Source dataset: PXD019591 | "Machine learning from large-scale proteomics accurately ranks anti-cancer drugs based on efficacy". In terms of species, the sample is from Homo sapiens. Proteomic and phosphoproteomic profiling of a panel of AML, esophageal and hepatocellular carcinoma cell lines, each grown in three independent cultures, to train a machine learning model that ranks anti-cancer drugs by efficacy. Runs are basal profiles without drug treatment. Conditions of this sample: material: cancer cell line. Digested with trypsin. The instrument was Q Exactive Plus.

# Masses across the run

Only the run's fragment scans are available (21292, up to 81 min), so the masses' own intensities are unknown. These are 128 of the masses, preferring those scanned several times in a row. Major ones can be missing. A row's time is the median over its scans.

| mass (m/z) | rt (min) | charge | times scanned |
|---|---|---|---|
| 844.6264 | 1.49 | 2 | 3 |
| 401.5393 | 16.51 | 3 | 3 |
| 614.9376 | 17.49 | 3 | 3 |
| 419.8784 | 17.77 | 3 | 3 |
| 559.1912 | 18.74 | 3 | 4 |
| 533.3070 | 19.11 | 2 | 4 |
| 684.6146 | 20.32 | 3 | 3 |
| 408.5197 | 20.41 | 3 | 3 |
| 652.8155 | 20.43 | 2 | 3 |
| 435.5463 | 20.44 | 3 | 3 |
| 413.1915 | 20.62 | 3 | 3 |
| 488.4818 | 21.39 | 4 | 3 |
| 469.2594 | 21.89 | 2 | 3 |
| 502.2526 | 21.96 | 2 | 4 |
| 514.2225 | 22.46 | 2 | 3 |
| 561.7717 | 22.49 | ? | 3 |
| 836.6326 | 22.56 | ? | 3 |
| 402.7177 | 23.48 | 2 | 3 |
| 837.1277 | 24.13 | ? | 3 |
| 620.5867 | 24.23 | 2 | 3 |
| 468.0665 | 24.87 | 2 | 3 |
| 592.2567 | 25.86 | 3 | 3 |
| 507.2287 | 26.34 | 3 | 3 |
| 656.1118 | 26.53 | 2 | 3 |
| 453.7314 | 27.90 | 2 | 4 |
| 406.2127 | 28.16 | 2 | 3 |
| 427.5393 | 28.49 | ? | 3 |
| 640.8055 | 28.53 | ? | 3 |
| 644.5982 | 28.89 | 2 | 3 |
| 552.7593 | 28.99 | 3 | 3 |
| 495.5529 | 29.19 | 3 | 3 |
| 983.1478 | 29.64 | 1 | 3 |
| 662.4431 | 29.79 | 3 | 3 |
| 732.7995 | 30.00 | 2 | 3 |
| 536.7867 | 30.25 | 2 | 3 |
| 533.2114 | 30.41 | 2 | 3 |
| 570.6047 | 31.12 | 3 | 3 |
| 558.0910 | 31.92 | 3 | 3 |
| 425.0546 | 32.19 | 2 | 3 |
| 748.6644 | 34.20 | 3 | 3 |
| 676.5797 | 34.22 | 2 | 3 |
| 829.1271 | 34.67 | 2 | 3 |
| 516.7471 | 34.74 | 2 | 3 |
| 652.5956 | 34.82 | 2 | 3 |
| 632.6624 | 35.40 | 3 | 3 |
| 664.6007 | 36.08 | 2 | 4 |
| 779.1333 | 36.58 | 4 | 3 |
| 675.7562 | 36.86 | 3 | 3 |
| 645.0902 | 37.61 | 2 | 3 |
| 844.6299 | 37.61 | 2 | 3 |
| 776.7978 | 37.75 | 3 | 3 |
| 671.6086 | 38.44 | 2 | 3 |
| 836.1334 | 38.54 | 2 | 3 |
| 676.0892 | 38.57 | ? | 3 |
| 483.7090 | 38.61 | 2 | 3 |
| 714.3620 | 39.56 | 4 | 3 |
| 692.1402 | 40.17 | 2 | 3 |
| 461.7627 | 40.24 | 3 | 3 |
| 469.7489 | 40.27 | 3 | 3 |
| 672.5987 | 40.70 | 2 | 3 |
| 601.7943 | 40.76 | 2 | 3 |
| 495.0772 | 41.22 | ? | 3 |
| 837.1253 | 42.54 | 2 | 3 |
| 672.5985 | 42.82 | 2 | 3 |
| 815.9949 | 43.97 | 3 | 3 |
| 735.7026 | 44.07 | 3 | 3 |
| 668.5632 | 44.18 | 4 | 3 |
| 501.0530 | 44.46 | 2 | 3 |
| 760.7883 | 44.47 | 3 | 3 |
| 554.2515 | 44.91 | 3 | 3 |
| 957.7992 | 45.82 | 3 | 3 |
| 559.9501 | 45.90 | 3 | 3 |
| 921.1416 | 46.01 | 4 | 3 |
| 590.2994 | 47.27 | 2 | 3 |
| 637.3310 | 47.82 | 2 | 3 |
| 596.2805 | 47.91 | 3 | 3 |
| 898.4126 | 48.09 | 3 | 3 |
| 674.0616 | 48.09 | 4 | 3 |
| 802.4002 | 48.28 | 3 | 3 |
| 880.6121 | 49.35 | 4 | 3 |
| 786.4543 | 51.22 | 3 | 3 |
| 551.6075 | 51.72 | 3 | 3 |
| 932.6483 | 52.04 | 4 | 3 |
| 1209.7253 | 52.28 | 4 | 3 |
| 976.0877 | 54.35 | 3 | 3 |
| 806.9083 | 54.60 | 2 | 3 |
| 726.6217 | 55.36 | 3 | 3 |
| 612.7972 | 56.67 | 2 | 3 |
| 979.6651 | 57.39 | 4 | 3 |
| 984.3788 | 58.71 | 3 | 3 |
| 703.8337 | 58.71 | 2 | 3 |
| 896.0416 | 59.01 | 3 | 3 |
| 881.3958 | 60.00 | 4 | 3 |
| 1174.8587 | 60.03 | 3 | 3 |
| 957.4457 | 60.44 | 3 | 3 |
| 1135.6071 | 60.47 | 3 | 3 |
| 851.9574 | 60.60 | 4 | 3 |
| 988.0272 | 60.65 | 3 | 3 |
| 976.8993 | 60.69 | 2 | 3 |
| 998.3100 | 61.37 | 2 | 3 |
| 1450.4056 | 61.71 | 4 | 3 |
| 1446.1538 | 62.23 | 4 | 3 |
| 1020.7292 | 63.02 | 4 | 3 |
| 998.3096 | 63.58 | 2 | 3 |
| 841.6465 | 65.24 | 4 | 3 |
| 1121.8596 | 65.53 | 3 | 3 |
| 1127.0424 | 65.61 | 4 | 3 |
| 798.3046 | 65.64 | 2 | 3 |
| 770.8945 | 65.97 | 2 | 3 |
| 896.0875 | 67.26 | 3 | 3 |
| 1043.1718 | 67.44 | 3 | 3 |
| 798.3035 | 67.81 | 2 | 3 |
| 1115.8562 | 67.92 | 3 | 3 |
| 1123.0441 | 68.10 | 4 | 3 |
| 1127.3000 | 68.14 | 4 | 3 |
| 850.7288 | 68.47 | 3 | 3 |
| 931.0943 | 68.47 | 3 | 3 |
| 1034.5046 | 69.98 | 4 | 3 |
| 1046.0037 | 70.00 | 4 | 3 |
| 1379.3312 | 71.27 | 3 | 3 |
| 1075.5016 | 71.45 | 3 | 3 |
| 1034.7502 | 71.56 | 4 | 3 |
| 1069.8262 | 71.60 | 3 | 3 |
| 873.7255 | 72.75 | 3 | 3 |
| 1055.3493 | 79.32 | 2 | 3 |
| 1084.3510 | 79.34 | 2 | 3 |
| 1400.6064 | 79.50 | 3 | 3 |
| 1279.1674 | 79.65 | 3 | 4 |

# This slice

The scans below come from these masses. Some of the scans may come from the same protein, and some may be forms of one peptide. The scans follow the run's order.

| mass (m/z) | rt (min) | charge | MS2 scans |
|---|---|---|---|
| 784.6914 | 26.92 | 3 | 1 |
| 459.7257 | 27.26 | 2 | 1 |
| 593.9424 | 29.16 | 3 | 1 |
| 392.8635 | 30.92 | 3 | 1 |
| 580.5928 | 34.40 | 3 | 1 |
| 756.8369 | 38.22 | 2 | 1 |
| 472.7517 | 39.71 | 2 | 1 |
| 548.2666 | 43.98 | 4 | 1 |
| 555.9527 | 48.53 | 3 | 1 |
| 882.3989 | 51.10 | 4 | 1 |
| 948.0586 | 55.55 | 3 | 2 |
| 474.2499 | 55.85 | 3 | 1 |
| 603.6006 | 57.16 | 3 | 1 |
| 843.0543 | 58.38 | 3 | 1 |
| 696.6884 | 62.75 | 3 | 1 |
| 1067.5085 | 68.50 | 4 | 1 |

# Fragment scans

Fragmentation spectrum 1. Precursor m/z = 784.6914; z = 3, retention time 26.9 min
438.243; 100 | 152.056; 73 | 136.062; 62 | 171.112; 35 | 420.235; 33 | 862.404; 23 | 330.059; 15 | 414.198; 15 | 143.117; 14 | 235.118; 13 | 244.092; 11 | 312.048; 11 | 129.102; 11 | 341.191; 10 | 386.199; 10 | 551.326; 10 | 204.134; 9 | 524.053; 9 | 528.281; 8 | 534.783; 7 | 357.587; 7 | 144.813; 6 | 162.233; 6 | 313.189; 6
Likeliest peptide: VAENVADKNEEPS(ph)SNHIPHGK
Estimated probability: 0.55
Lower-ranked matches: VAENVADKNEEPSS(ph)NHIPHGK (0.35)
Positional isomers that this scan does not fully resolve.
Annotated peaks (best match):
438.243; 100 "y(4)+" | 152.056; 73 "n/a" | 136.062; 62 "n/a" | 171.112; 35 "b(2)+" | 420.235; 33 "y(4)-H2O+" | 862.404; 23 "n/a" | 330.059; 15 "n/a" | 414.198; 15 "b(4)+" | 143.117; 14 "a(2)+" | 235.118; 13 "n/a" | 244.092; 11 "n/a" | 312.048; 11 "n/a" | 129.102; 11 "y(1)-H2O+" | 341.191; 10 "y(3)+" | 386.199; 10 "a(4)+" | 551.326; 10 "y(5)+" | 204.134; 9 "y(2)+" | 524.053; 9 "n/a" | 528.281; 8 "n/a" | 534.783; 7 "n/a" | 357.587; 7 "n/a" | 144.813; 6 "n/a" | 162.233; 6 "n/a" | 313.189; 6 "n/a"

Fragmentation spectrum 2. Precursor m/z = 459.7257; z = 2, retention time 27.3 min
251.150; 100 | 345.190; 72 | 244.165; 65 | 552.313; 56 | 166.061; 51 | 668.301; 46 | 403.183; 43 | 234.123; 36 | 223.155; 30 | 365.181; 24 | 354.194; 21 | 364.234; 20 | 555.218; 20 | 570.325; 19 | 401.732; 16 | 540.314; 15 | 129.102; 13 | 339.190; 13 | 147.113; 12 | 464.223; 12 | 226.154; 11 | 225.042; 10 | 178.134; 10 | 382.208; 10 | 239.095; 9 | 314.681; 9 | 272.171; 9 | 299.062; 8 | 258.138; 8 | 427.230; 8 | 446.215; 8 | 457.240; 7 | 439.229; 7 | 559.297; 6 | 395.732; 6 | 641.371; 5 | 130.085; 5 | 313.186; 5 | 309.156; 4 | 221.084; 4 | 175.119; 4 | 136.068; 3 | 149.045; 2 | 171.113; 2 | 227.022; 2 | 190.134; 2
Likeliest peptide: IHLGSS(ph)PK
Estimated probability: 0.85
Lower-ranked matches: IHLGS(ph)SPK (0.15)
Positional isomers that this scan does not fully resolve.
Annotated peaks (best match):
251.150; 100 "b(2)+" | 345.190; 72 "n/a" | 244.165; 65 "y(2)+" | 552.313; 56 "n/a" | 166.061; 51 "n/a" | 668.301; 46 "y(6)+" | 403.183; 43 "y(7)++" | 234.123; 36 "n/a" | 223.155; 30 "a(2)+" | 365.181; 24 "n/a" | 354.194; 21 "y(7)-H3PO4++" | 364.234; 20 "b(3)+" | 555.218; 20 "y(5)+" | 570.325; 19 "y(6)-H3PO4+" | 401.732; 16 "n/a" | 540.314; 15 "n/a" | 129.102; 13 "y(1)-H2O+" | 339.190; 13 "n/a" | 147.113; 12 "y(1)+" | 464.223; 12 "n/a" | 226.154; 11 "y(2)-H2O+" | 225.042; 10 "n/a" | 178.134; 10 "n/a" | 382.208; 10 "n/a" | 239.095; 9 "n/a" | 314.681; 9 "n/a" | 272.171; 9 "n/a" | 299.062; 8 "n/a" | 258.138; 8 "n/a" | 427.230; 8 "n/a" | 446.215; 8 "n/a" | 457.240; 7 "y(5)-H3PO4+" | 439.229; 7 "n/a" | 559.297; 6 "n/a" | 395.732; 6 "n/a" | 641.371; 5 "n/a" | 130.085; 5 "y(1)-NH3+" | 313.186; 5 "y(3)-H3PO4+" | 309.156; 4 "n/a" | 221.084; 4 "n/a" | 175.119; 4 "n/a" | 136.068; 3 "n/a" | 149.045; 2 "n/a" | 171.113; 2 "internal-LG" | 227.022; 2 "n/a" | 190.134; 2 "n/a"

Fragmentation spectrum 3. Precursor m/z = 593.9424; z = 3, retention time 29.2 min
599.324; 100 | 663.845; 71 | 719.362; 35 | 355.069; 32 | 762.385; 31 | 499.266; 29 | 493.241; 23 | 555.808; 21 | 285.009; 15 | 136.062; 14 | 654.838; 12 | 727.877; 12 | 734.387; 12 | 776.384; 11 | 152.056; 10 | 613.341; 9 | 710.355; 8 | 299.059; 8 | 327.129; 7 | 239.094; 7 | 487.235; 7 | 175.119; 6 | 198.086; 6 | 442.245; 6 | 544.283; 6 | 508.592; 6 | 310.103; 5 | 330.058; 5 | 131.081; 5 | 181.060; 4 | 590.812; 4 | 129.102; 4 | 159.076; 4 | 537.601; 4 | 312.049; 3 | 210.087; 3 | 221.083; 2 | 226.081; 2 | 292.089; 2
Likeliest peptide: ASS(ph)QESINNRPNNLR
Estimated probability: 0.99
Annotated peaks:
599.324; 100 "y(10)++" | 663.845; 71 "y(11)++" | 719.362; 35 "y(12)-NH3++" | 355.069; 32 "n/a" | 762.385; 31 "y(13)-H3PO4++" | 499.266; 29 "y(8)++" | 493.241; 23 "n/a" | 555.808; 21 "y(9)++" | 285.009; 15 "n/a" | 136.062; 14 "n/a" | 654.838; 12 "y(11)-H2O++" | 727.877; 12 "y(12)++" | 734.387; 12 "n/a" | 776.384; 11 "n/a" | 152.056; 10 "n/a" | 613.341; 9 "y(5)+" | 710.355; 8 "n/a" | 299.059; 8 "n/a" | 327.129; 7 "n/a" | 239.094; 7 "n/a" | 487.235; 7 "n/a" | 175.119; 6 "y(1)+" | 198.086; 6 "n/a" | 442.245; 6 "y(7)++" | 544.283; 6 "n/a" | 508.592; 6 "n/a" | 310.103; 5 "n/a" | 330.058; 5 "n/a" | 131.081; 5 "a(2)+" | 181.060; 4 "n/a" | 590.812; 4 "y(10)-NH3++" | 129.102; 4 "n/a" | 159.076; 4 "b(2)+" | 537.601; 4 "n/a" | 312.049; 3 "n/a" | 210.087; 3 "n/a" | 221.083; 2 "n/a" | 226.081; 2 "n/a" | 292.089; 2 "n/a"

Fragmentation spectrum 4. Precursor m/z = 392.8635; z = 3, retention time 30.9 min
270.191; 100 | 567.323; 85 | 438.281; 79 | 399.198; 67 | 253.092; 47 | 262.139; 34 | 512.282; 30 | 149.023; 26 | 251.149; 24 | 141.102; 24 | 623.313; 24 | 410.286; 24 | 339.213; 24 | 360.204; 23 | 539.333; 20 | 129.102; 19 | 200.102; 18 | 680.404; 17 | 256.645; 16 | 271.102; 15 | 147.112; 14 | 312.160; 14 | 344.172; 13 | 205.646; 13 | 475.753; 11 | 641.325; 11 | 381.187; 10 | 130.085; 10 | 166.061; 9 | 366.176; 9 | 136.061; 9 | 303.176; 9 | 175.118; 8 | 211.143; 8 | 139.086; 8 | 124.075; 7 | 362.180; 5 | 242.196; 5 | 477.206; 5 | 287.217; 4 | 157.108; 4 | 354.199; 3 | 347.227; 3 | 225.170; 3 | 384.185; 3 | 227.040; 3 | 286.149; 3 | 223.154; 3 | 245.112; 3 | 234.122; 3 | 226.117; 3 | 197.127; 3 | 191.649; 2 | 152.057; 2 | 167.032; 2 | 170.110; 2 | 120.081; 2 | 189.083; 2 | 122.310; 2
Likeliest peptide: RLS(ph)VEIHDK
Estimated probability: 0.99
Annotated peaks:
270.191; 100 "b(2)+" | 567.323; 85 "b(5)-H3PO4+" | 438.281; 79 "b(4)-H3PO4+" | 399.198; 67 "y(3)+" | 253.092; 47 "internal-HD" | 262.139; 34 "y(2)+" | 512.282; 30 "y(4)+" | 149.023; 26 "n/a" | 251.149; 24 "internal-IH" | 141.102; 24 "n/a" | 623.313; 24 "y(5)-H2O+" | 410.286; 24 "n/a" | 339.213; 24 "b(3)-H3PO4+" | 360.204; 23 "precursor-H3PO4+++" | 539.333; 20 "n/a" | 129.102; 19 "y(1)-H2O+" | 200.102; 18 "y(3)++" | 680.404; 17 "b(6)-H3PO4+" | 256.645; 16 "y(4)++" | 271.102; 15 "n/a" | 147.112; 14 "y(1)+" | 312.160; 14 "y(5)-H2O++" | 344.172; 13 "n/a" | 205.646; 13 "n/a" | 475.753; 11 "n/a" | 641.325; 11 "y(5)+" | 381.187; 10 "y(3)-H2O+" | 130.085; 10 "y(1)-NH3+" | 166.061; 9 "n/a" | 366.176; 9 "internal-IHD" | 136.061; 9 "n/a" | 303.176; 9 "n/a" | 175.118; 8 "n/a" | 211.143; 8 "n/a" | 139.086; 8 "n/a" | 124.075; 7 "n/a" | 362.180; 5 "n/a" | 242.196; 5 "a(2)+" | 477.206; 5 "n/a" | 287.217; 4 "n/a" | 157.108; 4 "n/a" | 354.199; 3 "n/a" | 347.227; 3 "n/a" | 225.170; 3 "n/a" | 384.185; 3 "n/a" | 227.040; 3 "n/a" | 286.149; 3 "n/a" | 223.154; 3 "internal-IH-CO" | 245.112; 3 "y(2)-NH3+" | 234.122; 3 "n/a" | 226.117; 3 "n/a" | 197.127; 3 "n/a" | 191.649; 2 "n/a" | 152.057; 2 "n/a" | 167.032; 2 "n/a" | 170.110; 2 "b(3)-H3PO4++" | 120.081; 2 "n/a" | 189.083; 2 "n/a" | 122.310; 2 "n/a"

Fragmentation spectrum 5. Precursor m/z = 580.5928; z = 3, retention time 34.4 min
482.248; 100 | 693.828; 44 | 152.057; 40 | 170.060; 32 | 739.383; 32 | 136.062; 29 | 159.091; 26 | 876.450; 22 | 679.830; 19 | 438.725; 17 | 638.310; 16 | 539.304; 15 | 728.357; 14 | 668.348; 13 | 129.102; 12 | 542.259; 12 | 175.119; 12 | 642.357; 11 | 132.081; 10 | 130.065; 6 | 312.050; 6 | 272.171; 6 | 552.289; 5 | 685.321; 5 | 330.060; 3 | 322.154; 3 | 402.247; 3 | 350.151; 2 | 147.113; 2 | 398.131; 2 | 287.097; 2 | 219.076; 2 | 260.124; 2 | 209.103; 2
Likeliest peptide: WPT(ph)GDNIHAEHQVR
Estimated probability: 0.99
Annotated peaks:
482.248; 100 "n/a" | 693.828; 44 "n/a" | 152.057; 40 "n/a" | 170.060; 32 "n/a" | 739.383; 32 "y(6)+" | 136.062; 29 "n/a" | 159.091; 26 "imm. W" | 876.450; 22 "y(7)+" | 679.830; 19 "y(12)-H3PO4++" | 438.725; 17 "y(7)++" | 638.310; 16 "y(11)++" | 539.304; 15 "y(4)+" | 728.357; 14 "y(13)-H3PO4++" | 668.348; 13 "y(5)+" | 129.102; 12 "n/a" | 542.259; 12 "n/a" | 175.119; 12 "y(1)+" | 642.357; 11 "n/a" | 132.081; 10 "n/a" | 130.065; 6 "n/a" | 312.050; 6 "n/a" | 272.171; 6 "n/a" | 552.289; 5 "y(9)++" | 685.321; 5 "n/a" | 330.060; 3 "n/a" | 322.154; 3 "n/a" | 402.247; 3 "y(3)+" | 350.151; 2 "n/a" | 147.113; 2 "n/a" | 398.131; 2 "n/a" | 287.097; 2 "internal-GDN" | 219.076; 2 "n/a" | 260.124; 2 "n/a" | 209.103; 2 "n/a"

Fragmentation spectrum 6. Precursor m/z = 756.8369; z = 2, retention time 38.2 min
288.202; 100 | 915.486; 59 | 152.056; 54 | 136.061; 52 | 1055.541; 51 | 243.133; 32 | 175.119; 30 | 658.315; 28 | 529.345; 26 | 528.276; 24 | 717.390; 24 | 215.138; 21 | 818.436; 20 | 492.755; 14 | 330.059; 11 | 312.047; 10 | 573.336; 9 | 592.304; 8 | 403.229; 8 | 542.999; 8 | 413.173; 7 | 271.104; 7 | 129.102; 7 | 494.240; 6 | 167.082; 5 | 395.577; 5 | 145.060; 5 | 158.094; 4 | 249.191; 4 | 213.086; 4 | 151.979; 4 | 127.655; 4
Likeliest peptide: SGSGAAS(ph)PTGSAVDIR
Estimated probability: 0.99
Annotated peaks:
288.202; 100 "y(2)+" | 915.486; 59 "y(9)+" | 152.056; 54 "n/a" | 136.061; 52 "n/a" | 1055.541; 51 "y(11)-H3PO4+" | 243.133; 32 "n/a" | 175.119; 30 "y(1)+" | 658.315; 28 "n/a" | 529.345; 26 "n/a" | 528.276; 24 "y(11)-H3PO4++" | 717.390; 24 "y(7)+" | 215.138; 21 "n/a" | 818.436; 20 "y(8)+" | 492.755; 14 "y(10)-H3PO4++" | 330.059; 11 "n/a" | 312.047; 10 "n/a" | 573.336; 9 "y(5)+" | 592.304; 8 "y(13)-H3PO4++" | 403.229; 8 "y(3)+" | 542.999; 8 "n/a" | 413.173; 7 "b(6)-H2O+" | 271.104; 7 "b(4)-H2O+" | 129.102; 7 "n/a" | 494.240; 6 "n/a" | 167.082; 5 "n/a" | 395.577; 5 "n/a" | 145.060; 5 "b(2)+" | 158.094; 4 "y(1)-NH3+" | 249.191; 4 "n/a" | 213.086; 4 "n/a" | 151.979; 4 "n/a" | 127.655; 4 "n/a"

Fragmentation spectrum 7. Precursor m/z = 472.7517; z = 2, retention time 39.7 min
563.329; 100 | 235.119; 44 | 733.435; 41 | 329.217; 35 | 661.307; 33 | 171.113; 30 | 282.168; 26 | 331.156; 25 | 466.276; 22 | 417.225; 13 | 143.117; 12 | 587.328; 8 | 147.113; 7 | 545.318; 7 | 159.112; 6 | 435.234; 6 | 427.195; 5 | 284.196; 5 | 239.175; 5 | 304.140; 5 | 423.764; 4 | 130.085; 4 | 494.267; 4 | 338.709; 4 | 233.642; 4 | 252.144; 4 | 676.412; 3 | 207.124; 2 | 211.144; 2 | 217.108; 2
Likeliest peptide: IGLPHS(ph)IK
Estimated probability: 0.99
Annotated peaks:
563.329; 100 "y(5)-H3PO4+" | 235.119; 44 "internal-PH" | 733.435; 41 "y(7)-H3PO4+" | 329.217; 35 "y(3)-H3PO4+" | 661.307; 33 "y(5)+" | 171.113; 30 "b(2)+" | 282.168; 26 "y(5)-H3PO4++" | 331.156; 25 "y(5)++" | 466.276; 22 "y(4)-H3PO4+" | 417.225; 13 "n/a" | 143.117; 12 "a(2)+" | 587.328; 8 "b(6)-H3PO4+" | 147.113; 7 "y(1)+" | 545.318; 7 "n/a" | 159.112; 6 "n/a" | 435.234; 6 "n/a" | 427.195; 5 "y(3)+" | 284.196; 5 "b(3)+" | 239.175; 5 "n/a" | 304.140; 5 "n/a" | 423.764; 4 "precursor-H3PO4++" | 130.085; 4 "y(1)-NH3+" | 494.267; 4 "n/a" | 338.709; 4 "y(6)-H3PO4++" | 233.642; 4 "y(4)-H3PO4++" | 252.144; 4 "n/a" | 676.412; 3 "y(6)-H3PO4+" | 207.124; 2 "internal-PH-CO" | 211.144; 2 "internal-LP" | 217.108; 2 "n/a"

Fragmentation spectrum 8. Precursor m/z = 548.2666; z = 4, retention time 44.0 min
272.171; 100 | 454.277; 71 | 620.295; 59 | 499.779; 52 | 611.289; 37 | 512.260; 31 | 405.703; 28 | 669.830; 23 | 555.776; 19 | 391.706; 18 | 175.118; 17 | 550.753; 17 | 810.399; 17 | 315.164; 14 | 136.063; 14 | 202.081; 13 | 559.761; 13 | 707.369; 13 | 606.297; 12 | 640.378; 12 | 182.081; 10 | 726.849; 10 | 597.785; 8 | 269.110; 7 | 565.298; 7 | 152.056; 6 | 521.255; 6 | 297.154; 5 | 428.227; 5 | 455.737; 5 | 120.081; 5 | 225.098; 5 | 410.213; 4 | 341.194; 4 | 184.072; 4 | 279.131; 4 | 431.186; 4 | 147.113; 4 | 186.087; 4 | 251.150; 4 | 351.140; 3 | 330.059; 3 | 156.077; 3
Likeliest peptide: RPGQSFHVNSEVNSVLS(ph)PR
Estimated probability: 0.99
Annotated peaks:
272.171; 100 "y(2)+" | 454.277; 71 "y(4)-H3PO4+" | 620.295; 59 "b(11)++" | 499.779; 52 "n/a" | 611.289; 37 "b(11)-H2O++" | 512.260; 31 "b(9)++" | 405.703; 28 "b(7)++" | 669.830; 23 "b(12)++" | 555.776; 19 "b(10)++" | 391.706; 18 "n/a" | 175.118; 17 "y(1)+" | 550.753; 17 "n/a" | 810.399; 17 "b(7)+" | 315.164; 14 "n/a" | 136.063; 14 "n/a" | 202.081; 13 "internal-NS" | 559.761; 13 "n/a" | 707.369; 13 "n/a" | 606.297; 12 "n/a" | 640.378; 12 "y(6)-H3PO4+" | 182.081; 10 "n/a" | 726.849; 10 "b(13)++" | 597.785; 8 "n/a" | 269.110; 7 "n/a" | 565.298; 7 "n/a" | 152.056; 6 "n/a" | 521.255; 6 "n/a" | 297.154; 5 "n/a" | 428.227; 5 "n/a" | 455.737; 5 "n/a" | 120.081; 5 "imm. F" | 225.098; 5 "n/a" | 410.213; 4 "n/a" | 341.194; 4 "y(3)-H3PO4+" | 184.072; 4 "internal-NS-H2O" | 279.131; 4 "n/a" | 431.186; 4 "n/a" | 147.113; 4 "n/a" | 186.087; 4 "internal-GQ" | 251.150; 4 "n/a" | 351.140; 3 "n/a" | 330.059; 3 "n/a" | 156.077; 3 "n/a"

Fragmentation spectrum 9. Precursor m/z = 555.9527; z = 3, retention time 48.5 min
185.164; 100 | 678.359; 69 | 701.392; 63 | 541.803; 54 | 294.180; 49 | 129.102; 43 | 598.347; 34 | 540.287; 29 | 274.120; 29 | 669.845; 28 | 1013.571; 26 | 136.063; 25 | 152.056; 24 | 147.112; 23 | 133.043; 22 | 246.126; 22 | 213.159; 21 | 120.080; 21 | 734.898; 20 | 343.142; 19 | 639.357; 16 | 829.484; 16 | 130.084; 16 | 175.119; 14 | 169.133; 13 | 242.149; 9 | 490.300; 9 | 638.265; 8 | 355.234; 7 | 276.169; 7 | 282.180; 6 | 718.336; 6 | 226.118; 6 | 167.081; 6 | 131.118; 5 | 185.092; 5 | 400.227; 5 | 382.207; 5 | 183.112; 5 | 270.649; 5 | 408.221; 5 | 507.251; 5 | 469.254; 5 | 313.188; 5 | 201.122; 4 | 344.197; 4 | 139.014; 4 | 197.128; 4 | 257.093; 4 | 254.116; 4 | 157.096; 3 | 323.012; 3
Likeliest peptide: VLC(cam)IS(ph)PSKPNPVFK
Estimated probability: 0.99
Annotated peaks:
185.164; 100 "a(2)+" | 678.359; 69 "y(12)-H3PO4++" | 701.392; 63 "y(6)+" | 541.803; 54 "y(10)-H3PO4++" | 294.180; 49 "y(2)+" | 129.102; 43 "y(1)-H2O+" | 598.347; 34 "y(11)-H3PO4++" | 540.287; 29 "n/a" | 274.120; 29 "internal-LC(cam)" | 669.845; 28 "n/a" | 1013.571; 26 "y(9)+" | 136.063; 25 "n/a" | 152.056; 24 "n/a" | 147.112; 23 "y(1)+" | 133.043; 22 "imm. C(cam)" | 246.126; 22 "internal-LC(cam)-CO" | 213.159; 21 "b(2)+" | 120.080; 21 "imm. F" | 734.898; 20 "y(13)-H3PO4++" | 343.142; 19 "n/a" | 639.357; 16 "n/a" | 829.484; 16 "y(7)+" | 130.084; 16 "y(1)-NH3+" | 175.119; 14 "n/a" | 169.133; 13 "n/a" | 242.149; 9 "n/a" | 490.300; 9 "y(4)+" | 638.265; 8 "n/a" | 355.234; 7 "n/a" | 276.169; 7 "y(2)-H2O+" | 282.180; 6 "n/a" | 718.336; 6 "y(12)-H2O++" | 226.118; 6 "n/a" | 167.081; 6 "internal-PS-H2O" | 131.118; 5 "n/a" | 185.092; 5 "internal-PS" | 400.227; 5 "n/a" | 382.207; 5 "n/a" | 183.112; 5 "n/a" | 270.649; 5 "n/a" | 408.221; 5 "internal-PNPV" | 507.251; 5 "n/a" | 469.254; 5 "n/a" | 313.188; 5 "internal-PSK" | 201.122; 4 "n/a" | 344.197; 4 "internal-PVF" | 139.014; 4 "n/a" | 197.128; 4 "y(3)++" | 257.093; 4 "n/a" | 254.116; 4 "n/a" | 157.096; 3 "internal-PS-CO" | 323.012; 3 "n/a"

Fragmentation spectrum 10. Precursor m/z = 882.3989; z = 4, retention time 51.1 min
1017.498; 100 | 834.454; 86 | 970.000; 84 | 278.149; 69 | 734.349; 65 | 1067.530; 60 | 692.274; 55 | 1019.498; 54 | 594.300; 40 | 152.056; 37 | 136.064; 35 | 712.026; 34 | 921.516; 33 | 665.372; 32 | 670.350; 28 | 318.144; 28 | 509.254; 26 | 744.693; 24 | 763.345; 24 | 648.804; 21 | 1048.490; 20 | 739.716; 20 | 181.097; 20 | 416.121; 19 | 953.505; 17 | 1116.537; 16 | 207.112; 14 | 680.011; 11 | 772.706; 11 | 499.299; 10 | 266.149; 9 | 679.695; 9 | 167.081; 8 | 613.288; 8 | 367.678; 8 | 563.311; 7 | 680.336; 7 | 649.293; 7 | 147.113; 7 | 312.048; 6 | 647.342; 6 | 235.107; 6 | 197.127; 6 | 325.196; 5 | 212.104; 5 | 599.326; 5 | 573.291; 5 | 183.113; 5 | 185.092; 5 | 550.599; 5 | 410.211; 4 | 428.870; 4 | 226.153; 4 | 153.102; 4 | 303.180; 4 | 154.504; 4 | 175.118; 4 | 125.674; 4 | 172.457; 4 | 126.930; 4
Likeliest peptide: RVS(ph)GPDPKPGSNC(cam)S(ph)PAQSVLSEVPSVPTNGM(ox)AK
Estimated probability: 0.30
Lower-ranked matches: RVS(ph)GPDPKPGSNC(cam)SPAQSVLS(ph)EVPSVPTNGM(ox)AK (0.10); RVS(ph)GPDPKPGS(ph)NC(cam)SPAQSVLSEVPSVPTNGM(ox)AK (0.10); RVS(ph)GPDPKPGSNC(cam)SPAQS(ph)VLSEVPSVPTNGM(ox)AK (0.05); something else (0.45)
Positional isomers that this scan does not fully resolve.
Annotated peaks (best match):
1017.498; 100 "y(10)+" | 834.454; 86 "n/a" | 970.000; 84 "n/a" | 278.149; 69 "n/a" | 734.349; 65 "y(7)+" | 1067.530; 60 "n/a" | 692.274; 55 "b(6)+" | 1019.498; 54 "n/a" | 594.300; 40 "b(6)-H3PO4+" | 152.056; 37 "n/a" | 136.064; 35 "n/a" | 712.026; 34 "n/a" | 921.516; 33 "n/a" | 665.372; 32 "n/a" | 670.350; 28 "y(7)-CH4SO+" | 318.144; 28 "n/a" | 509.254; 26 "y(10)++" | 744.693; 24 "n/a" | 763.345; 24 "n/a" | 648.804; 21 "n/a" | 1048.490; 20 "n/a" | 739.716; 20 "n/a" | 181.097; 20 "n/a" | 416.121; 19 "n/a" | 953.505; 17 "y(10)-CH4SO+" | 1116.537; 16 "n/a" | 207.112; 14 "n/a" | 680.011; 11 "n/a" | 772.706; 11 "n/a" | 499.299; 10 "n/a" | 266.149; 9 "n/a" | 679.695; 9 "n/a" | 167.081; 8 "n/a" | 613.288; 8 "n/a" | 367.678; 8 "y(7)++" | 563.311; 7 "n/a" | 680.336; 7 "n/a" | 649.293; 7 "n/a" | 147.113; 7 "y(1)+" | 312.048; 6 "n/a" | 647.342; 6 "n/a" | 235.107; 6 "n/a" | 197.127; 6 "n/a" | 325.196; 5 "b(3)-H3PO4+" | 212.104; 5 "n/a" | 599.326; 5 "n/a" | 573.291; 5 "n/a" | 183.113; 5 "n/a" | 185.092; 5 "n/a" | 550.599; 5 "n/a" | 410.211; 4 "n/a" | 428.870; 4 "n/a" | 226.153; 4 "n/a" | 153.102; 4 "n/a" | 303.180; 4 "n/a" | 154.504; 4 "n/a" | 175.118; 4 "n/a" | 125.674; 4 "n/a" | 172.457; 4 "n/a" | 126.930; 4 "n/a"

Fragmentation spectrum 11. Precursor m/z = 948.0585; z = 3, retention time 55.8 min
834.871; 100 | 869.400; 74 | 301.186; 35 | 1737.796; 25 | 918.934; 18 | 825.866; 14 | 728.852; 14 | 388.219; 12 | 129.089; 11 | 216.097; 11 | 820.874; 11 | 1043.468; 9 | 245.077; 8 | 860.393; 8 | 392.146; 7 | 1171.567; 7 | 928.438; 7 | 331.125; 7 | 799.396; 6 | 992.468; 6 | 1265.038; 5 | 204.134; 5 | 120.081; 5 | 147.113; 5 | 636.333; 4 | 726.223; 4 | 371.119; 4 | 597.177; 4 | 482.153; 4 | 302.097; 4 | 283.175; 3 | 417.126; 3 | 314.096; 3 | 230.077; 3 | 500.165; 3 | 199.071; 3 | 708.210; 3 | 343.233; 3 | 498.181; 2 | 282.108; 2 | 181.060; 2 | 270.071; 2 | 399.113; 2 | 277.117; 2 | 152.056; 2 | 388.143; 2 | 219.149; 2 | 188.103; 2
Likeliest peptide: TNDGEDEFVPS(ph)DGLDKDEYTFSPGK
Estimated probability: 0.99
Annotated peaks:
834.871; 100 "n/a" | 869.400; 74 "y(16)-H3PO4++" | 301.186; 35 "y(3)+" | 1737.796; 25 "y(16)-H3PO4+" | 918.934; 18 "y(17)-H3PO4++" | 825.866; 14 "n/a" | 728.852; 14 "y(13)++" | 388.219; 12 "y(4)+" | 129.089; 11 "n/a" | 216.097; 11 "b(2)+" | 820.874; 11 "y(15)-H3PO4++" | 1043.468; 9 "y(9)+" | 245.077; 8 "internal-ED" | 860.393; 8 "n/a" | 392.146; 7 "internal-DEF" | 1171.567; 7 "y(10)+" | 928.438; 7 "y(8)+" | 331.125; 7 "b(3)+" | 799.396; 6 "y(7)+" | 992.468; 6 "y(18)-H3PO4++" | 1265.038; 5 "y(23)-H3PO4++" | 204.134; 5 "y(2)+" | 120.081; 5 "imm. F" | 147.113; 5 "y(1)+" | 636.333; 4 "y(6)+" | 726.223; 4 "n/a" | 371.119; 4 "b(4)-NH3+" | 597.177; 4 "n/a" | 482.153; 4 "n/a" | 302.097; 4 "internal-DGE" | 283.175; 3 "y(3)-H2O+" | 417.126; 3 "internal-DGED" | 314.096; 3 "b(3)-NH3+" | 230.077; 3 "internal-ND" | 500.165; 3 "b(5)-NH3+" | 199.071; 3 "b(2)-NH3+" | 708.210; 3 "n/a" | 343.233; 3 "n/a" | 498.181; 2 "n/a" | 282.108; 2 "n/a" | 181.060; 2 "n/a" | 270.071; 2 "n/a" | 399.113; 2 "n/a" | 277.117; 2 "internal-EF" | 152.056; 2 "n/a" | 388.143; 2 "b(4)+" | 219.149; 2 "n/a" | 188.103; 2 "a(2)+"

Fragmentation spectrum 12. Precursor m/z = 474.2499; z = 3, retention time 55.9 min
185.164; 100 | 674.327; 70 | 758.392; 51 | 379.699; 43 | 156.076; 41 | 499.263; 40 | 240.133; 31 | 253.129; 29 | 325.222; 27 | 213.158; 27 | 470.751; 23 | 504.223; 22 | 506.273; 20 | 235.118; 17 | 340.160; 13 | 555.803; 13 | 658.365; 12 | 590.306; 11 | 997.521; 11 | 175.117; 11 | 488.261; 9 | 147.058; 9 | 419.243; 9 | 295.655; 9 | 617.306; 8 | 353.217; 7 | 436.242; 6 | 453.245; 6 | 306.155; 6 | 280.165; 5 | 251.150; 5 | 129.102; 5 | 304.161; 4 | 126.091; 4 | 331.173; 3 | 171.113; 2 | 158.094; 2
Likeliest peptide: LVIGS(ph)LPAHLSPH
Estimated probability: 0.99
Annotated peaks:
185.164; 100 "a(2)+" | 674.327; 70 "n/a" | 758.392; 51 "y(7)+" | 379.699; 43 "y(7)++" | 156.076; 41 "y(1)+" | 499.263; 40 "y(10)-H3PO4++" | 240.133; 31 "n/a" | 253.129; 29 "y(2)+" | 325.222; 27 "n/a" | 213.158; 27 "b(2)+" | 470.751; 23 "y(9)-H3PO4++" | 504.223; 22 "n/a" | 506.273; 20 "internal-PAHLS" | 235.118; 17 "y(2)-H2O+" | 340.160; 13 "y(3)+" | 555.803; 13 "y(11)-H3PO4++" | 658.365; 12 "n/a" | 590.306; 11 "y(5)+" | 997.521; 11 "y(10)-H3PO4+" | 175.117; 11 "n/a" | 488.261; 9 "n/a" | 147.058; 9 "n/a" | 419.243; 9 "n/a" | 295.655; 9 "y(5)++" | 617.306; 8 "n/a" | 353.217; 7 "n/a" | 436.242; 6 "y(8)++" | 453.245; 6 "y(4)+" | 306.155; 6 "internal-PAH" | 280.165; 5 "n/a" | 251.150; 5 "internal-HL" | 129.102; 5 "n/a" | 304.161; 4 "n/a" | 126.091; 4 "n/a" | 331.173; 3 "y(6)++" | 171.113; 2 "internal-IG" | 158.094; 2 "n/a"

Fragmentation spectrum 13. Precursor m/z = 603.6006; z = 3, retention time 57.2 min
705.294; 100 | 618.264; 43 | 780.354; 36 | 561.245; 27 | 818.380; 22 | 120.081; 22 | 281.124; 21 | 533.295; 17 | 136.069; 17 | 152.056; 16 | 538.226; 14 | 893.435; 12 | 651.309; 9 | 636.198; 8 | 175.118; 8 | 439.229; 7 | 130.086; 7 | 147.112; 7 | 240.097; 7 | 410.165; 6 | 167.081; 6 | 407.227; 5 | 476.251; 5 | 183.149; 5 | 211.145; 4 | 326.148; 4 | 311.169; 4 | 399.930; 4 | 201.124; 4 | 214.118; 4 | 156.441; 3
Likeliest peptide: DS(ph)PQQLELLSGPC(cam)ER
Estimated probability: 0.99
Annotated peaks:
705.294; 100 "y(6)+" | 618.264; 43 "y(5)+" | 780.354; 36 "b(7)-H3PO4+" | 561.245; 27 "y(4)+" | 818.380; 22 "y(7)+" | 120.081; 22 "n/a" | 281.124; 21 "y(4)++" | 533.295; 17 "n/a" | 136.069; 17 "n/a" | 152.056; 16 "n/a" | 538.226; 14 "b(5)-H3PO4+" | 893.435; 12 "b(8)-H3PO4+" | 651.309; 9 "b(6)-H3PO4+" | 636.198; 8 "b(5)+" | 175.118; 8 "y(1)+" | 439.229; 7 "n/a" | 130.086; 7 "n/a" | 147.112; 7 "n/a" | 240.097; 7 "n/a" | 410.165; 6 "b(4)-H3PO4+" | 167.081; 6 "n/a" | 407.227; 5 "n/a" | 476.251; 5 "n/a" | 183.149; 5 "n/a" | 211.145; 4 "n/a" | 326.148; 4 "n/a" | 311.169; 4 "n/a" | 399.930; 4 "n/a" | 201.124; 4 "internal-LS" | 214.118; 4 "n/a" | 156.441; 3 "n/a"

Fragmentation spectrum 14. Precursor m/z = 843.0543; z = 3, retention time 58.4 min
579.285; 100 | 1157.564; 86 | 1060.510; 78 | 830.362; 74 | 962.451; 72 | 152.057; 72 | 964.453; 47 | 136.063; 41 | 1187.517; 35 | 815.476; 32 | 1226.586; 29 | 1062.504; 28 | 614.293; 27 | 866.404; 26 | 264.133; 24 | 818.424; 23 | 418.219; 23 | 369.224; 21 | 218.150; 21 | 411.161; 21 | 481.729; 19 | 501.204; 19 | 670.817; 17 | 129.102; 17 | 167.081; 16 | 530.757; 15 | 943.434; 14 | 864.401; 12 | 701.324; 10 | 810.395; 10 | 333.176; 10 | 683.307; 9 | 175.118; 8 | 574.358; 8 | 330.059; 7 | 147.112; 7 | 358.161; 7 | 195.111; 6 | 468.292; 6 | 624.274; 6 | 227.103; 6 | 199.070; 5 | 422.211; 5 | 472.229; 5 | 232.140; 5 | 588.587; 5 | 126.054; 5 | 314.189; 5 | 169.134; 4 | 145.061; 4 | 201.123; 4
Likeliest peptide: RNDDISELEDLS(ph)ELEDLKDAK
Estimated probability: 0.99
Annotated peaks:
579.285; 100 "n/a" | 1157.564; 86 "n/a" | 1060.510; 78 "n/a" | 830.362; 74 "b(7)+" | 962.451; 72 "n/a" | 152.057; 72 "n/a" | 964.453; 47 "n/a" | 136.063; 41 "n/a" | 1187.517; 35 "b(10)+" | 815.476; 32 "n/a" | 1226.586; 29 "n/a" | 1062.504; 28 "n/a" | 614.293; 27 "b(5)+" | 866.404; 26 "n/a" | 264.133; 24 "n/a" | 818.424; 23 "y(7)+" | 418.219; 23 "n/a" | 369.224; 21 "n/a" | 218.150; 21 "y(2)+" | 411.161; 21 "n/a" | 481.729; 19 "n/a" | 501.204; 19 "b(4)+" | 670.817; 17 "y(11)++" | 129.102; 17 "y(1)-H2O+" | 167.081; 16 "n/a" | 530.757; 15 "n/a" | 943.434; 14 "n/a" | 864.401; 12 "n/a" | 701.324; 10 "b(6)+" | 810.395; 10 "precursor-H3PO4+++" | 333.176; 10 "y(3)+" | 683.307; 9 "b(6)-H2O+" | 175.118; 8 "n/a" | 574.358; 8 "y(5)+" | 330.059; 7 "n/a" | 147.112; 7 "y(1)+" | 358.161; 7 "internal-LED" | 195.111; 6 "n/a" | 468.292; 6 "n/a" | 624.274; 6 "n/a" | 227.103; 6 "n/a" | 199.070; 5 "n/a" | 422.211; 5 "n/a" | 472.229; 5 "b(8)++" | 232.140; 5 "n/a" | 588.587; 5 "n/a" | 126.054; 5 "n/a" | 314.189; 5 "n/a" | 169.134; 4 "n/a" | 145.061; 4 "n/a" | 201.123; 4 "y(2)-NH3+"

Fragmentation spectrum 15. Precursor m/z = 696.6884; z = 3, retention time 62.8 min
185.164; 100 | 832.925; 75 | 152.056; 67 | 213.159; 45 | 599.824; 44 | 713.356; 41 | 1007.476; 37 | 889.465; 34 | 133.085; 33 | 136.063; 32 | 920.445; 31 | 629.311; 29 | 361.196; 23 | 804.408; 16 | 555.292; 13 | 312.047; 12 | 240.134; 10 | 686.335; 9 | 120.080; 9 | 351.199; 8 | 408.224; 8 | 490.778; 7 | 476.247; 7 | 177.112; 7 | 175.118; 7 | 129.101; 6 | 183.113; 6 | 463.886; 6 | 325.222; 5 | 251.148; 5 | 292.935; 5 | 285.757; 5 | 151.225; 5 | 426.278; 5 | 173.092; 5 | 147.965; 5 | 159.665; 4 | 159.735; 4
Compared with scan 12, the neutral mass is about 667.32 Da heavier. The peaks in common include that scan's b(2)+. Shifted by that mass, divided by the ion's charge: that scan's y(2)+ to 920.445 (y(8)+ here), y(3)+ to 1007.476 (y(9)+ here), y(5)++ to 629.311 (y(11)++ here), y(7)++ to 713.356 (y(13)++ here).
Likeliest peptide: LVIGS(ph)LPAHLSPHMFGGFK
Estimated probability: 0.99
Annotated peaks:
185.164; 100 "a(2)+" | 832.925; 75 "y(16)-H3PO4++" | 152.056; 67 "n/a" | 213.159; 45 "b(2)+" | 599.824; 44 "n/a" | 713.356; 41 "y(13)++" | 1007.476; 37 "y(9)+" | 889.465; 34 "y(17)-H3PO4++" | 133.085; 33 "n/a" | 136.063; 32 "n/a" | 920.445; 31 "y(8)+" | 629.311; 29 "y(11)++" | 361.196; 23 "n/a" | 804.408; 16 "y(15)-H3PO4++" | 555.292; 13 "y(5)+" | 312.047; 12 "n/a" | 240.134; 10 "n/a" | 686.335; 9 "y(6)+" | 120.080; 9 "imm. F" | 351.199; 8 "y(3)+" | 408.224; 8 "y(4)+" | 490.778; 7 "n/a" | 476.247; 7 "n/a" | 177.112; 7 "n/a" | 175.118; 7 "n/a" | 129.101; 6 "y(1)-H2O+" | 183.113; 6 "n/a" | 463.886; 6 "n/a" | 325.222; 5 "n/a" | 251.148; 5 "internal-HL" | 292.935; 5 "n/a" | 285.757; 5 "n/a" | 151.225; 5 "n/a" | 426.278; 5 "n/a" | 173.092; 5 "n/a" | 147.965; 5 "n/a" | 159.665; 4 "n/a" | 159.735; 4 "n/a"

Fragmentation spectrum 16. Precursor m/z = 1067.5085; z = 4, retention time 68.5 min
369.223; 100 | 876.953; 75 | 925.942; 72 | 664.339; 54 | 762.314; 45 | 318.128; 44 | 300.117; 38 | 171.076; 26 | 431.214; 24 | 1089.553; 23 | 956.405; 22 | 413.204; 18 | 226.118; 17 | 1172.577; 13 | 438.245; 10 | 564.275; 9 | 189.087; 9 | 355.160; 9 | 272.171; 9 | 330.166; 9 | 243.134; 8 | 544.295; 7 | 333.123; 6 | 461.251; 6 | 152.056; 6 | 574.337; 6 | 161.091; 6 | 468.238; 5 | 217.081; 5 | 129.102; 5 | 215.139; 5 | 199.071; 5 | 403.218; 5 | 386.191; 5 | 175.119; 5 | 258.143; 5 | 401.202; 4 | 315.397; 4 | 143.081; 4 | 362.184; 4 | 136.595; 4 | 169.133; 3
Likeliest peptide: TSELLSGMGVSALEKEEPDSENIPQELLSNLGHPES(ph)PPR
Estimated probability: 0.90
Annotated peaks:
369.223; 100 "y(3)+" | 876.953; 75 "y(16)-H3PO4++" | 925.942; 72 "y(16)++" | 664.339; 54 "y(6)-H3PO4+" | 762.314; 45 "y(6)+" | 318.128; 44 "b(3)+" | 300.117; 38 "b(3)-H2O+" | 171.076; 26 "b(2)-H2O+" | 431.214; 24 "b(4)+" | 1089.553; 23 "n/a" | 956.405; 22 "y(8)+" | 413.204; 18 "b(4)-H2O+" | 226.118; 17 "internal-PQ" | 1172.577; 13 "y(11)-H3PO4+" | 438.245; 10 "y(4)-H3PO4+" | 564.275; 9 "n/a" | 189.087; 9 "b(2)+" | 355.160; 9 "internal-PQE" | 272.171; 9 "y(2)+" | 330.166; 9 "internal-SEL" | 243.134; 8 "internal-EL" | 544.295; 7 "b(5)+" | 333.123; 6 "internal-SGMG" | 461.251; 6 "n/a" | 152.056; 6 "n/a" | 574.337; 6 "n/a" | 161.091; 6 "a(2)+" | 468.238; 5 "n/a" | 217.081; 5 "internal-SE" | 129.102; 5 "n/a" | 215.139; 5 "internal-EL-CO" | 199.071; 5 "internal-SE-H2O" | 403.218; 5 "a(4)+" | 386.191; 5 "n/a" | 175.119; 5 "y(1)+" | 258.143; 5 "internal-EK" | 401.202; 4 "y(7)-H3PO4++" | 315.397; 4 "n/a" | 143.081; 4 "n/a" | 362.184; 4 "n/a" | 136.595; 4 "n/a" | 169.133; 3 "n/a"

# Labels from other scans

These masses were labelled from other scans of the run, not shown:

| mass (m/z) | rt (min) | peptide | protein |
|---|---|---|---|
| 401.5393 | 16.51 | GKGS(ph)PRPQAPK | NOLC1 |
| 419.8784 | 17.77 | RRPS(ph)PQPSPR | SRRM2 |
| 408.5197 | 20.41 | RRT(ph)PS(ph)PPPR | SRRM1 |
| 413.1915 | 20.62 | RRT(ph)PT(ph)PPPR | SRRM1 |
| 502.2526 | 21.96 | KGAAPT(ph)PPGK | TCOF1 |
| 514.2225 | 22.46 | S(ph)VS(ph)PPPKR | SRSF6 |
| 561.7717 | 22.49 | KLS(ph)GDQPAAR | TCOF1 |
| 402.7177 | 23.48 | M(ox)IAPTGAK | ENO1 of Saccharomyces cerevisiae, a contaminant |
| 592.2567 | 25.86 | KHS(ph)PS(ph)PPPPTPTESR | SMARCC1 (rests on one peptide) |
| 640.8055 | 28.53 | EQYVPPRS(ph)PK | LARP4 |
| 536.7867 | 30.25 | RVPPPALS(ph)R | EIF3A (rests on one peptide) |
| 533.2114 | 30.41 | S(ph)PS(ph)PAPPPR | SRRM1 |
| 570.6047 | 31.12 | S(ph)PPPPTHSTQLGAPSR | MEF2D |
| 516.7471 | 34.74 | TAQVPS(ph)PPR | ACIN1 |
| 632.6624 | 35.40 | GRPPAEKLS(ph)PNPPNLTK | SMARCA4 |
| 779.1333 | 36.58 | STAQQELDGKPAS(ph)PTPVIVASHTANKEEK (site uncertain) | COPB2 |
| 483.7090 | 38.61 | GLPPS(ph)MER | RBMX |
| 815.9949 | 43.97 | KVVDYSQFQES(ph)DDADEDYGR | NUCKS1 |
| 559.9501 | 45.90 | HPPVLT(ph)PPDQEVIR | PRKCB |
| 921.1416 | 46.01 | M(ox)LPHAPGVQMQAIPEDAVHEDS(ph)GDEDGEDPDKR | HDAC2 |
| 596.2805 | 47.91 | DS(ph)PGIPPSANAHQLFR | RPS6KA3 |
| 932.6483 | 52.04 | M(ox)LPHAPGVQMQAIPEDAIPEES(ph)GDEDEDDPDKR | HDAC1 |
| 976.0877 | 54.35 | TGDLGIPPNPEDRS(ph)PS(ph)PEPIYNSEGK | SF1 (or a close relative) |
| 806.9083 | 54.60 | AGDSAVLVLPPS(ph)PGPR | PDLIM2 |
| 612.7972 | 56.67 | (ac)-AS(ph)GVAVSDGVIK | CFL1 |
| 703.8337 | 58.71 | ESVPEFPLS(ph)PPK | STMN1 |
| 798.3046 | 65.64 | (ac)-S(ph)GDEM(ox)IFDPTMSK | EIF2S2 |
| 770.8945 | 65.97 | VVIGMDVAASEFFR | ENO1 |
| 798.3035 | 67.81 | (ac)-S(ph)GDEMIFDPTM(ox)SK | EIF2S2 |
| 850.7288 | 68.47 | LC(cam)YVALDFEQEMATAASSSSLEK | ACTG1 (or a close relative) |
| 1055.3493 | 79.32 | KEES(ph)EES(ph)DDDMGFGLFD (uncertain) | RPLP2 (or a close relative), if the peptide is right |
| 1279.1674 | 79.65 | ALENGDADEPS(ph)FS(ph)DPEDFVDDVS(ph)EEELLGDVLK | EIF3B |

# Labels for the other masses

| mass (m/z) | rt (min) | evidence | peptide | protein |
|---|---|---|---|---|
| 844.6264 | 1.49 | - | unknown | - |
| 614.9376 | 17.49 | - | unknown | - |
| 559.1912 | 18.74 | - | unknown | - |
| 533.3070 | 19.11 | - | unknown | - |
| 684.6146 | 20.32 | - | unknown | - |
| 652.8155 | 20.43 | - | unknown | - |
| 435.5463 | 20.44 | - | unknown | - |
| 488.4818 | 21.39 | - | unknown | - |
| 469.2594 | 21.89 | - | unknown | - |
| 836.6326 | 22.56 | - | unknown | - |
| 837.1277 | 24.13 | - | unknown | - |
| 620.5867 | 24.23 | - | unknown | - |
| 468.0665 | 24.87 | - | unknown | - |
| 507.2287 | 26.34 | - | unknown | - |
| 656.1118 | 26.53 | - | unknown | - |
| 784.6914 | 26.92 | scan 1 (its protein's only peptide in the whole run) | VAENVADKNEEPS(ph)SNHIPHGK (site uncertain) | GOLM2 (rests on one peptide) |
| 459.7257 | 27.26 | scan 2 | IHLGSS(ph)PK (site uncertain) | DSN1 |
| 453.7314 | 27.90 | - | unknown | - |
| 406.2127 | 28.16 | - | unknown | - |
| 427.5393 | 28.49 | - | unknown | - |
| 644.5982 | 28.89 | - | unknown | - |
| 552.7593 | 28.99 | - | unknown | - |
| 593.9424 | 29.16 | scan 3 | ASS(ph)QESINNRPNNLR | KCNK10 |
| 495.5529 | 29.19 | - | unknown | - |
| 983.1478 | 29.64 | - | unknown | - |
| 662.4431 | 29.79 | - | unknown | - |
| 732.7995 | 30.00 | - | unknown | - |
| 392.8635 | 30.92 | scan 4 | RLS(ph)VEIHDK | KCNK10 |
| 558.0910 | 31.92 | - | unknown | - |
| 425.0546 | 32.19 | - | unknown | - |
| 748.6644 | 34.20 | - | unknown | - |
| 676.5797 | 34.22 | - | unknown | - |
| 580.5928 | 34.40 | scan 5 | WPT(ph)GDNIHAEHQVR | PUM1 |
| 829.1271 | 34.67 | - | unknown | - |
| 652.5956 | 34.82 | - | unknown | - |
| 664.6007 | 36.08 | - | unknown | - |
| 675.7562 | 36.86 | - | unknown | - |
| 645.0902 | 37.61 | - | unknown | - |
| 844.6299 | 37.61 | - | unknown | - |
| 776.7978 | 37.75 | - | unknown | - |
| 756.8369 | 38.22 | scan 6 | SGSGAAS(ph)PTGSAVDIR | AHNAK |
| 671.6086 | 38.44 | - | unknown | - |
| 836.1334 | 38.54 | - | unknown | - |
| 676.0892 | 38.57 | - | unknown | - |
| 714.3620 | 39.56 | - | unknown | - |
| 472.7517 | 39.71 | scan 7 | IGLPHS(ph)IK | RBM39 |
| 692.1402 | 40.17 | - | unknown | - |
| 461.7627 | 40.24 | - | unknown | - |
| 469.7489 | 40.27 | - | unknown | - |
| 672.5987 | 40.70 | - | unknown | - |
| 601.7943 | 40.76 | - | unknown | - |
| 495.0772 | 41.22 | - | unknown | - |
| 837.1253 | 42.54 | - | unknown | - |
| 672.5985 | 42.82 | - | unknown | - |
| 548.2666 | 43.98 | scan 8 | RPGQSFHVNSEVNSVLS(ph)PR | PUM1 |
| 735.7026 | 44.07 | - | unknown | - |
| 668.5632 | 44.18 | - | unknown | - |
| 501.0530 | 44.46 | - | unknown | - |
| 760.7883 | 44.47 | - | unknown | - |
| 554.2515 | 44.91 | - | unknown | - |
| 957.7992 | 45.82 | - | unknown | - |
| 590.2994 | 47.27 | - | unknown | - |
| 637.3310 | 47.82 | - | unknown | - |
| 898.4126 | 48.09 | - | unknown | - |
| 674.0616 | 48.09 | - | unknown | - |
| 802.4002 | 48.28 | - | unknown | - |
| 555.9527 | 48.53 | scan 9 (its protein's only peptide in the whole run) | VLC(cam)IS(ph)PSKPNPVFK | NRF1 (rests on one peptide) |
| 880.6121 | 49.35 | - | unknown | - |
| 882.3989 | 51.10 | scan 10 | RVS(ph)GPDPKPGSNC(cam)S(ph)PAQSVLSEVPSVPTNGM(ox)AK (only a guess) | UBA1, if the peptide is right |
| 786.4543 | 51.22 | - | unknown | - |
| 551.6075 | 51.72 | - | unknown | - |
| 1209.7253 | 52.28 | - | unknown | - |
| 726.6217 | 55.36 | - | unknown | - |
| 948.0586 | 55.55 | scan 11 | TNDGEDEFVPS(ph)DGLDKDEYTFSPGK | TOP2B |
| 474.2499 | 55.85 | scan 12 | LVIGS(ph)LPAHLSPH | ZNRF2 |
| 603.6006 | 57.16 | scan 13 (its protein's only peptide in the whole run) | DS(ph)PQQLELLSGPC(cam)ER | IFNAR2 (rests on one peptide) |
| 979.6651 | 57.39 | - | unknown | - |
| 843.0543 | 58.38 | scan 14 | RNDDISELEDLS(ph)ELEDLKDAK | SMARCAD1 |
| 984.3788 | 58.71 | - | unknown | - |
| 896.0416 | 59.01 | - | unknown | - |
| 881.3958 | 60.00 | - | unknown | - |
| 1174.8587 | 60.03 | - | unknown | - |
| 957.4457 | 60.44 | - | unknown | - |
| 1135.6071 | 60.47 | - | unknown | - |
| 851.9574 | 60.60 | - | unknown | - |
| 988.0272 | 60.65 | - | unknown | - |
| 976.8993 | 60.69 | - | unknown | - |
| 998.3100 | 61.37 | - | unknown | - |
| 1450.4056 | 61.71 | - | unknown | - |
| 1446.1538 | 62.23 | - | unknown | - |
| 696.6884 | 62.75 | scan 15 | LVIGS(ph)LPAHLSPHMFGGFK | ZNRF2 |
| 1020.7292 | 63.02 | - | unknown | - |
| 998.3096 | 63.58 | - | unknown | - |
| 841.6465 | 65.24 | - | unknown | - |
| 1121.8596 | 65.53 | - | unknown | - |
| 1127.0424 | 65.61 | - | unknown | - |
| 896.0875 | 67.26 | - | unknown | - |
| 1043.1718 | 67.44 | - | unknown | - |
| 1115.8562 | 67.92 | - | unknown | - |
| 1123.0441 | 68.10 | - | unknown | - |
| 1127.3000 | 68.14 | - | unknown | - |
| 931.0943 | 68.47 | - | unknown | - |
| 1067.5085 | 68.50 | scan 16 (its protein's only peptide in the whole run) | TSELLSGMGVSALEKEEPDSENIPQELLSNLGHPES(ph)PPR | SKP2 (rests on one peptide) |
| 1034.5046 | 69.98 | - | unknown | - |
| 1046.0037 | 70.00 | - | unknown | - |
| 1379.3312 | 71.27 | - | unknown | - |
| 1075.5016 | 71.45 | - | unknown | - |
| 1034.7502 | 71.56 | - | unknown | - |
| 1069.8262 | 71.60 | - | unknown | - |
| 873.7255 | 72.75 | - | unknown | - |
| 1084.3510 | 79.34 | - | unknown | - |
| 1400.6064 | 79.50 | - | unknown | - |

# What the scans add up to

- Scans 3 and 4: 2 peptides of Potassium channel subfamily K member 10 (KCNK10, P57789). These scans cover residues 357-365 and 410-424 of its 538 residues.
- Scans 5 and 8: 2 peptides of Pumilio homolog 1 (PUM1, Q14671). These scans cover residues 110-123 and 193-211 of its 1186 residues.
- Scans 12 and 15: 2 peptides of E3 ubiquitin-protein ligase ZNRF2 (ZNRF2, Q8NHG8). These scans cover residues 141-159 of its 242 residues.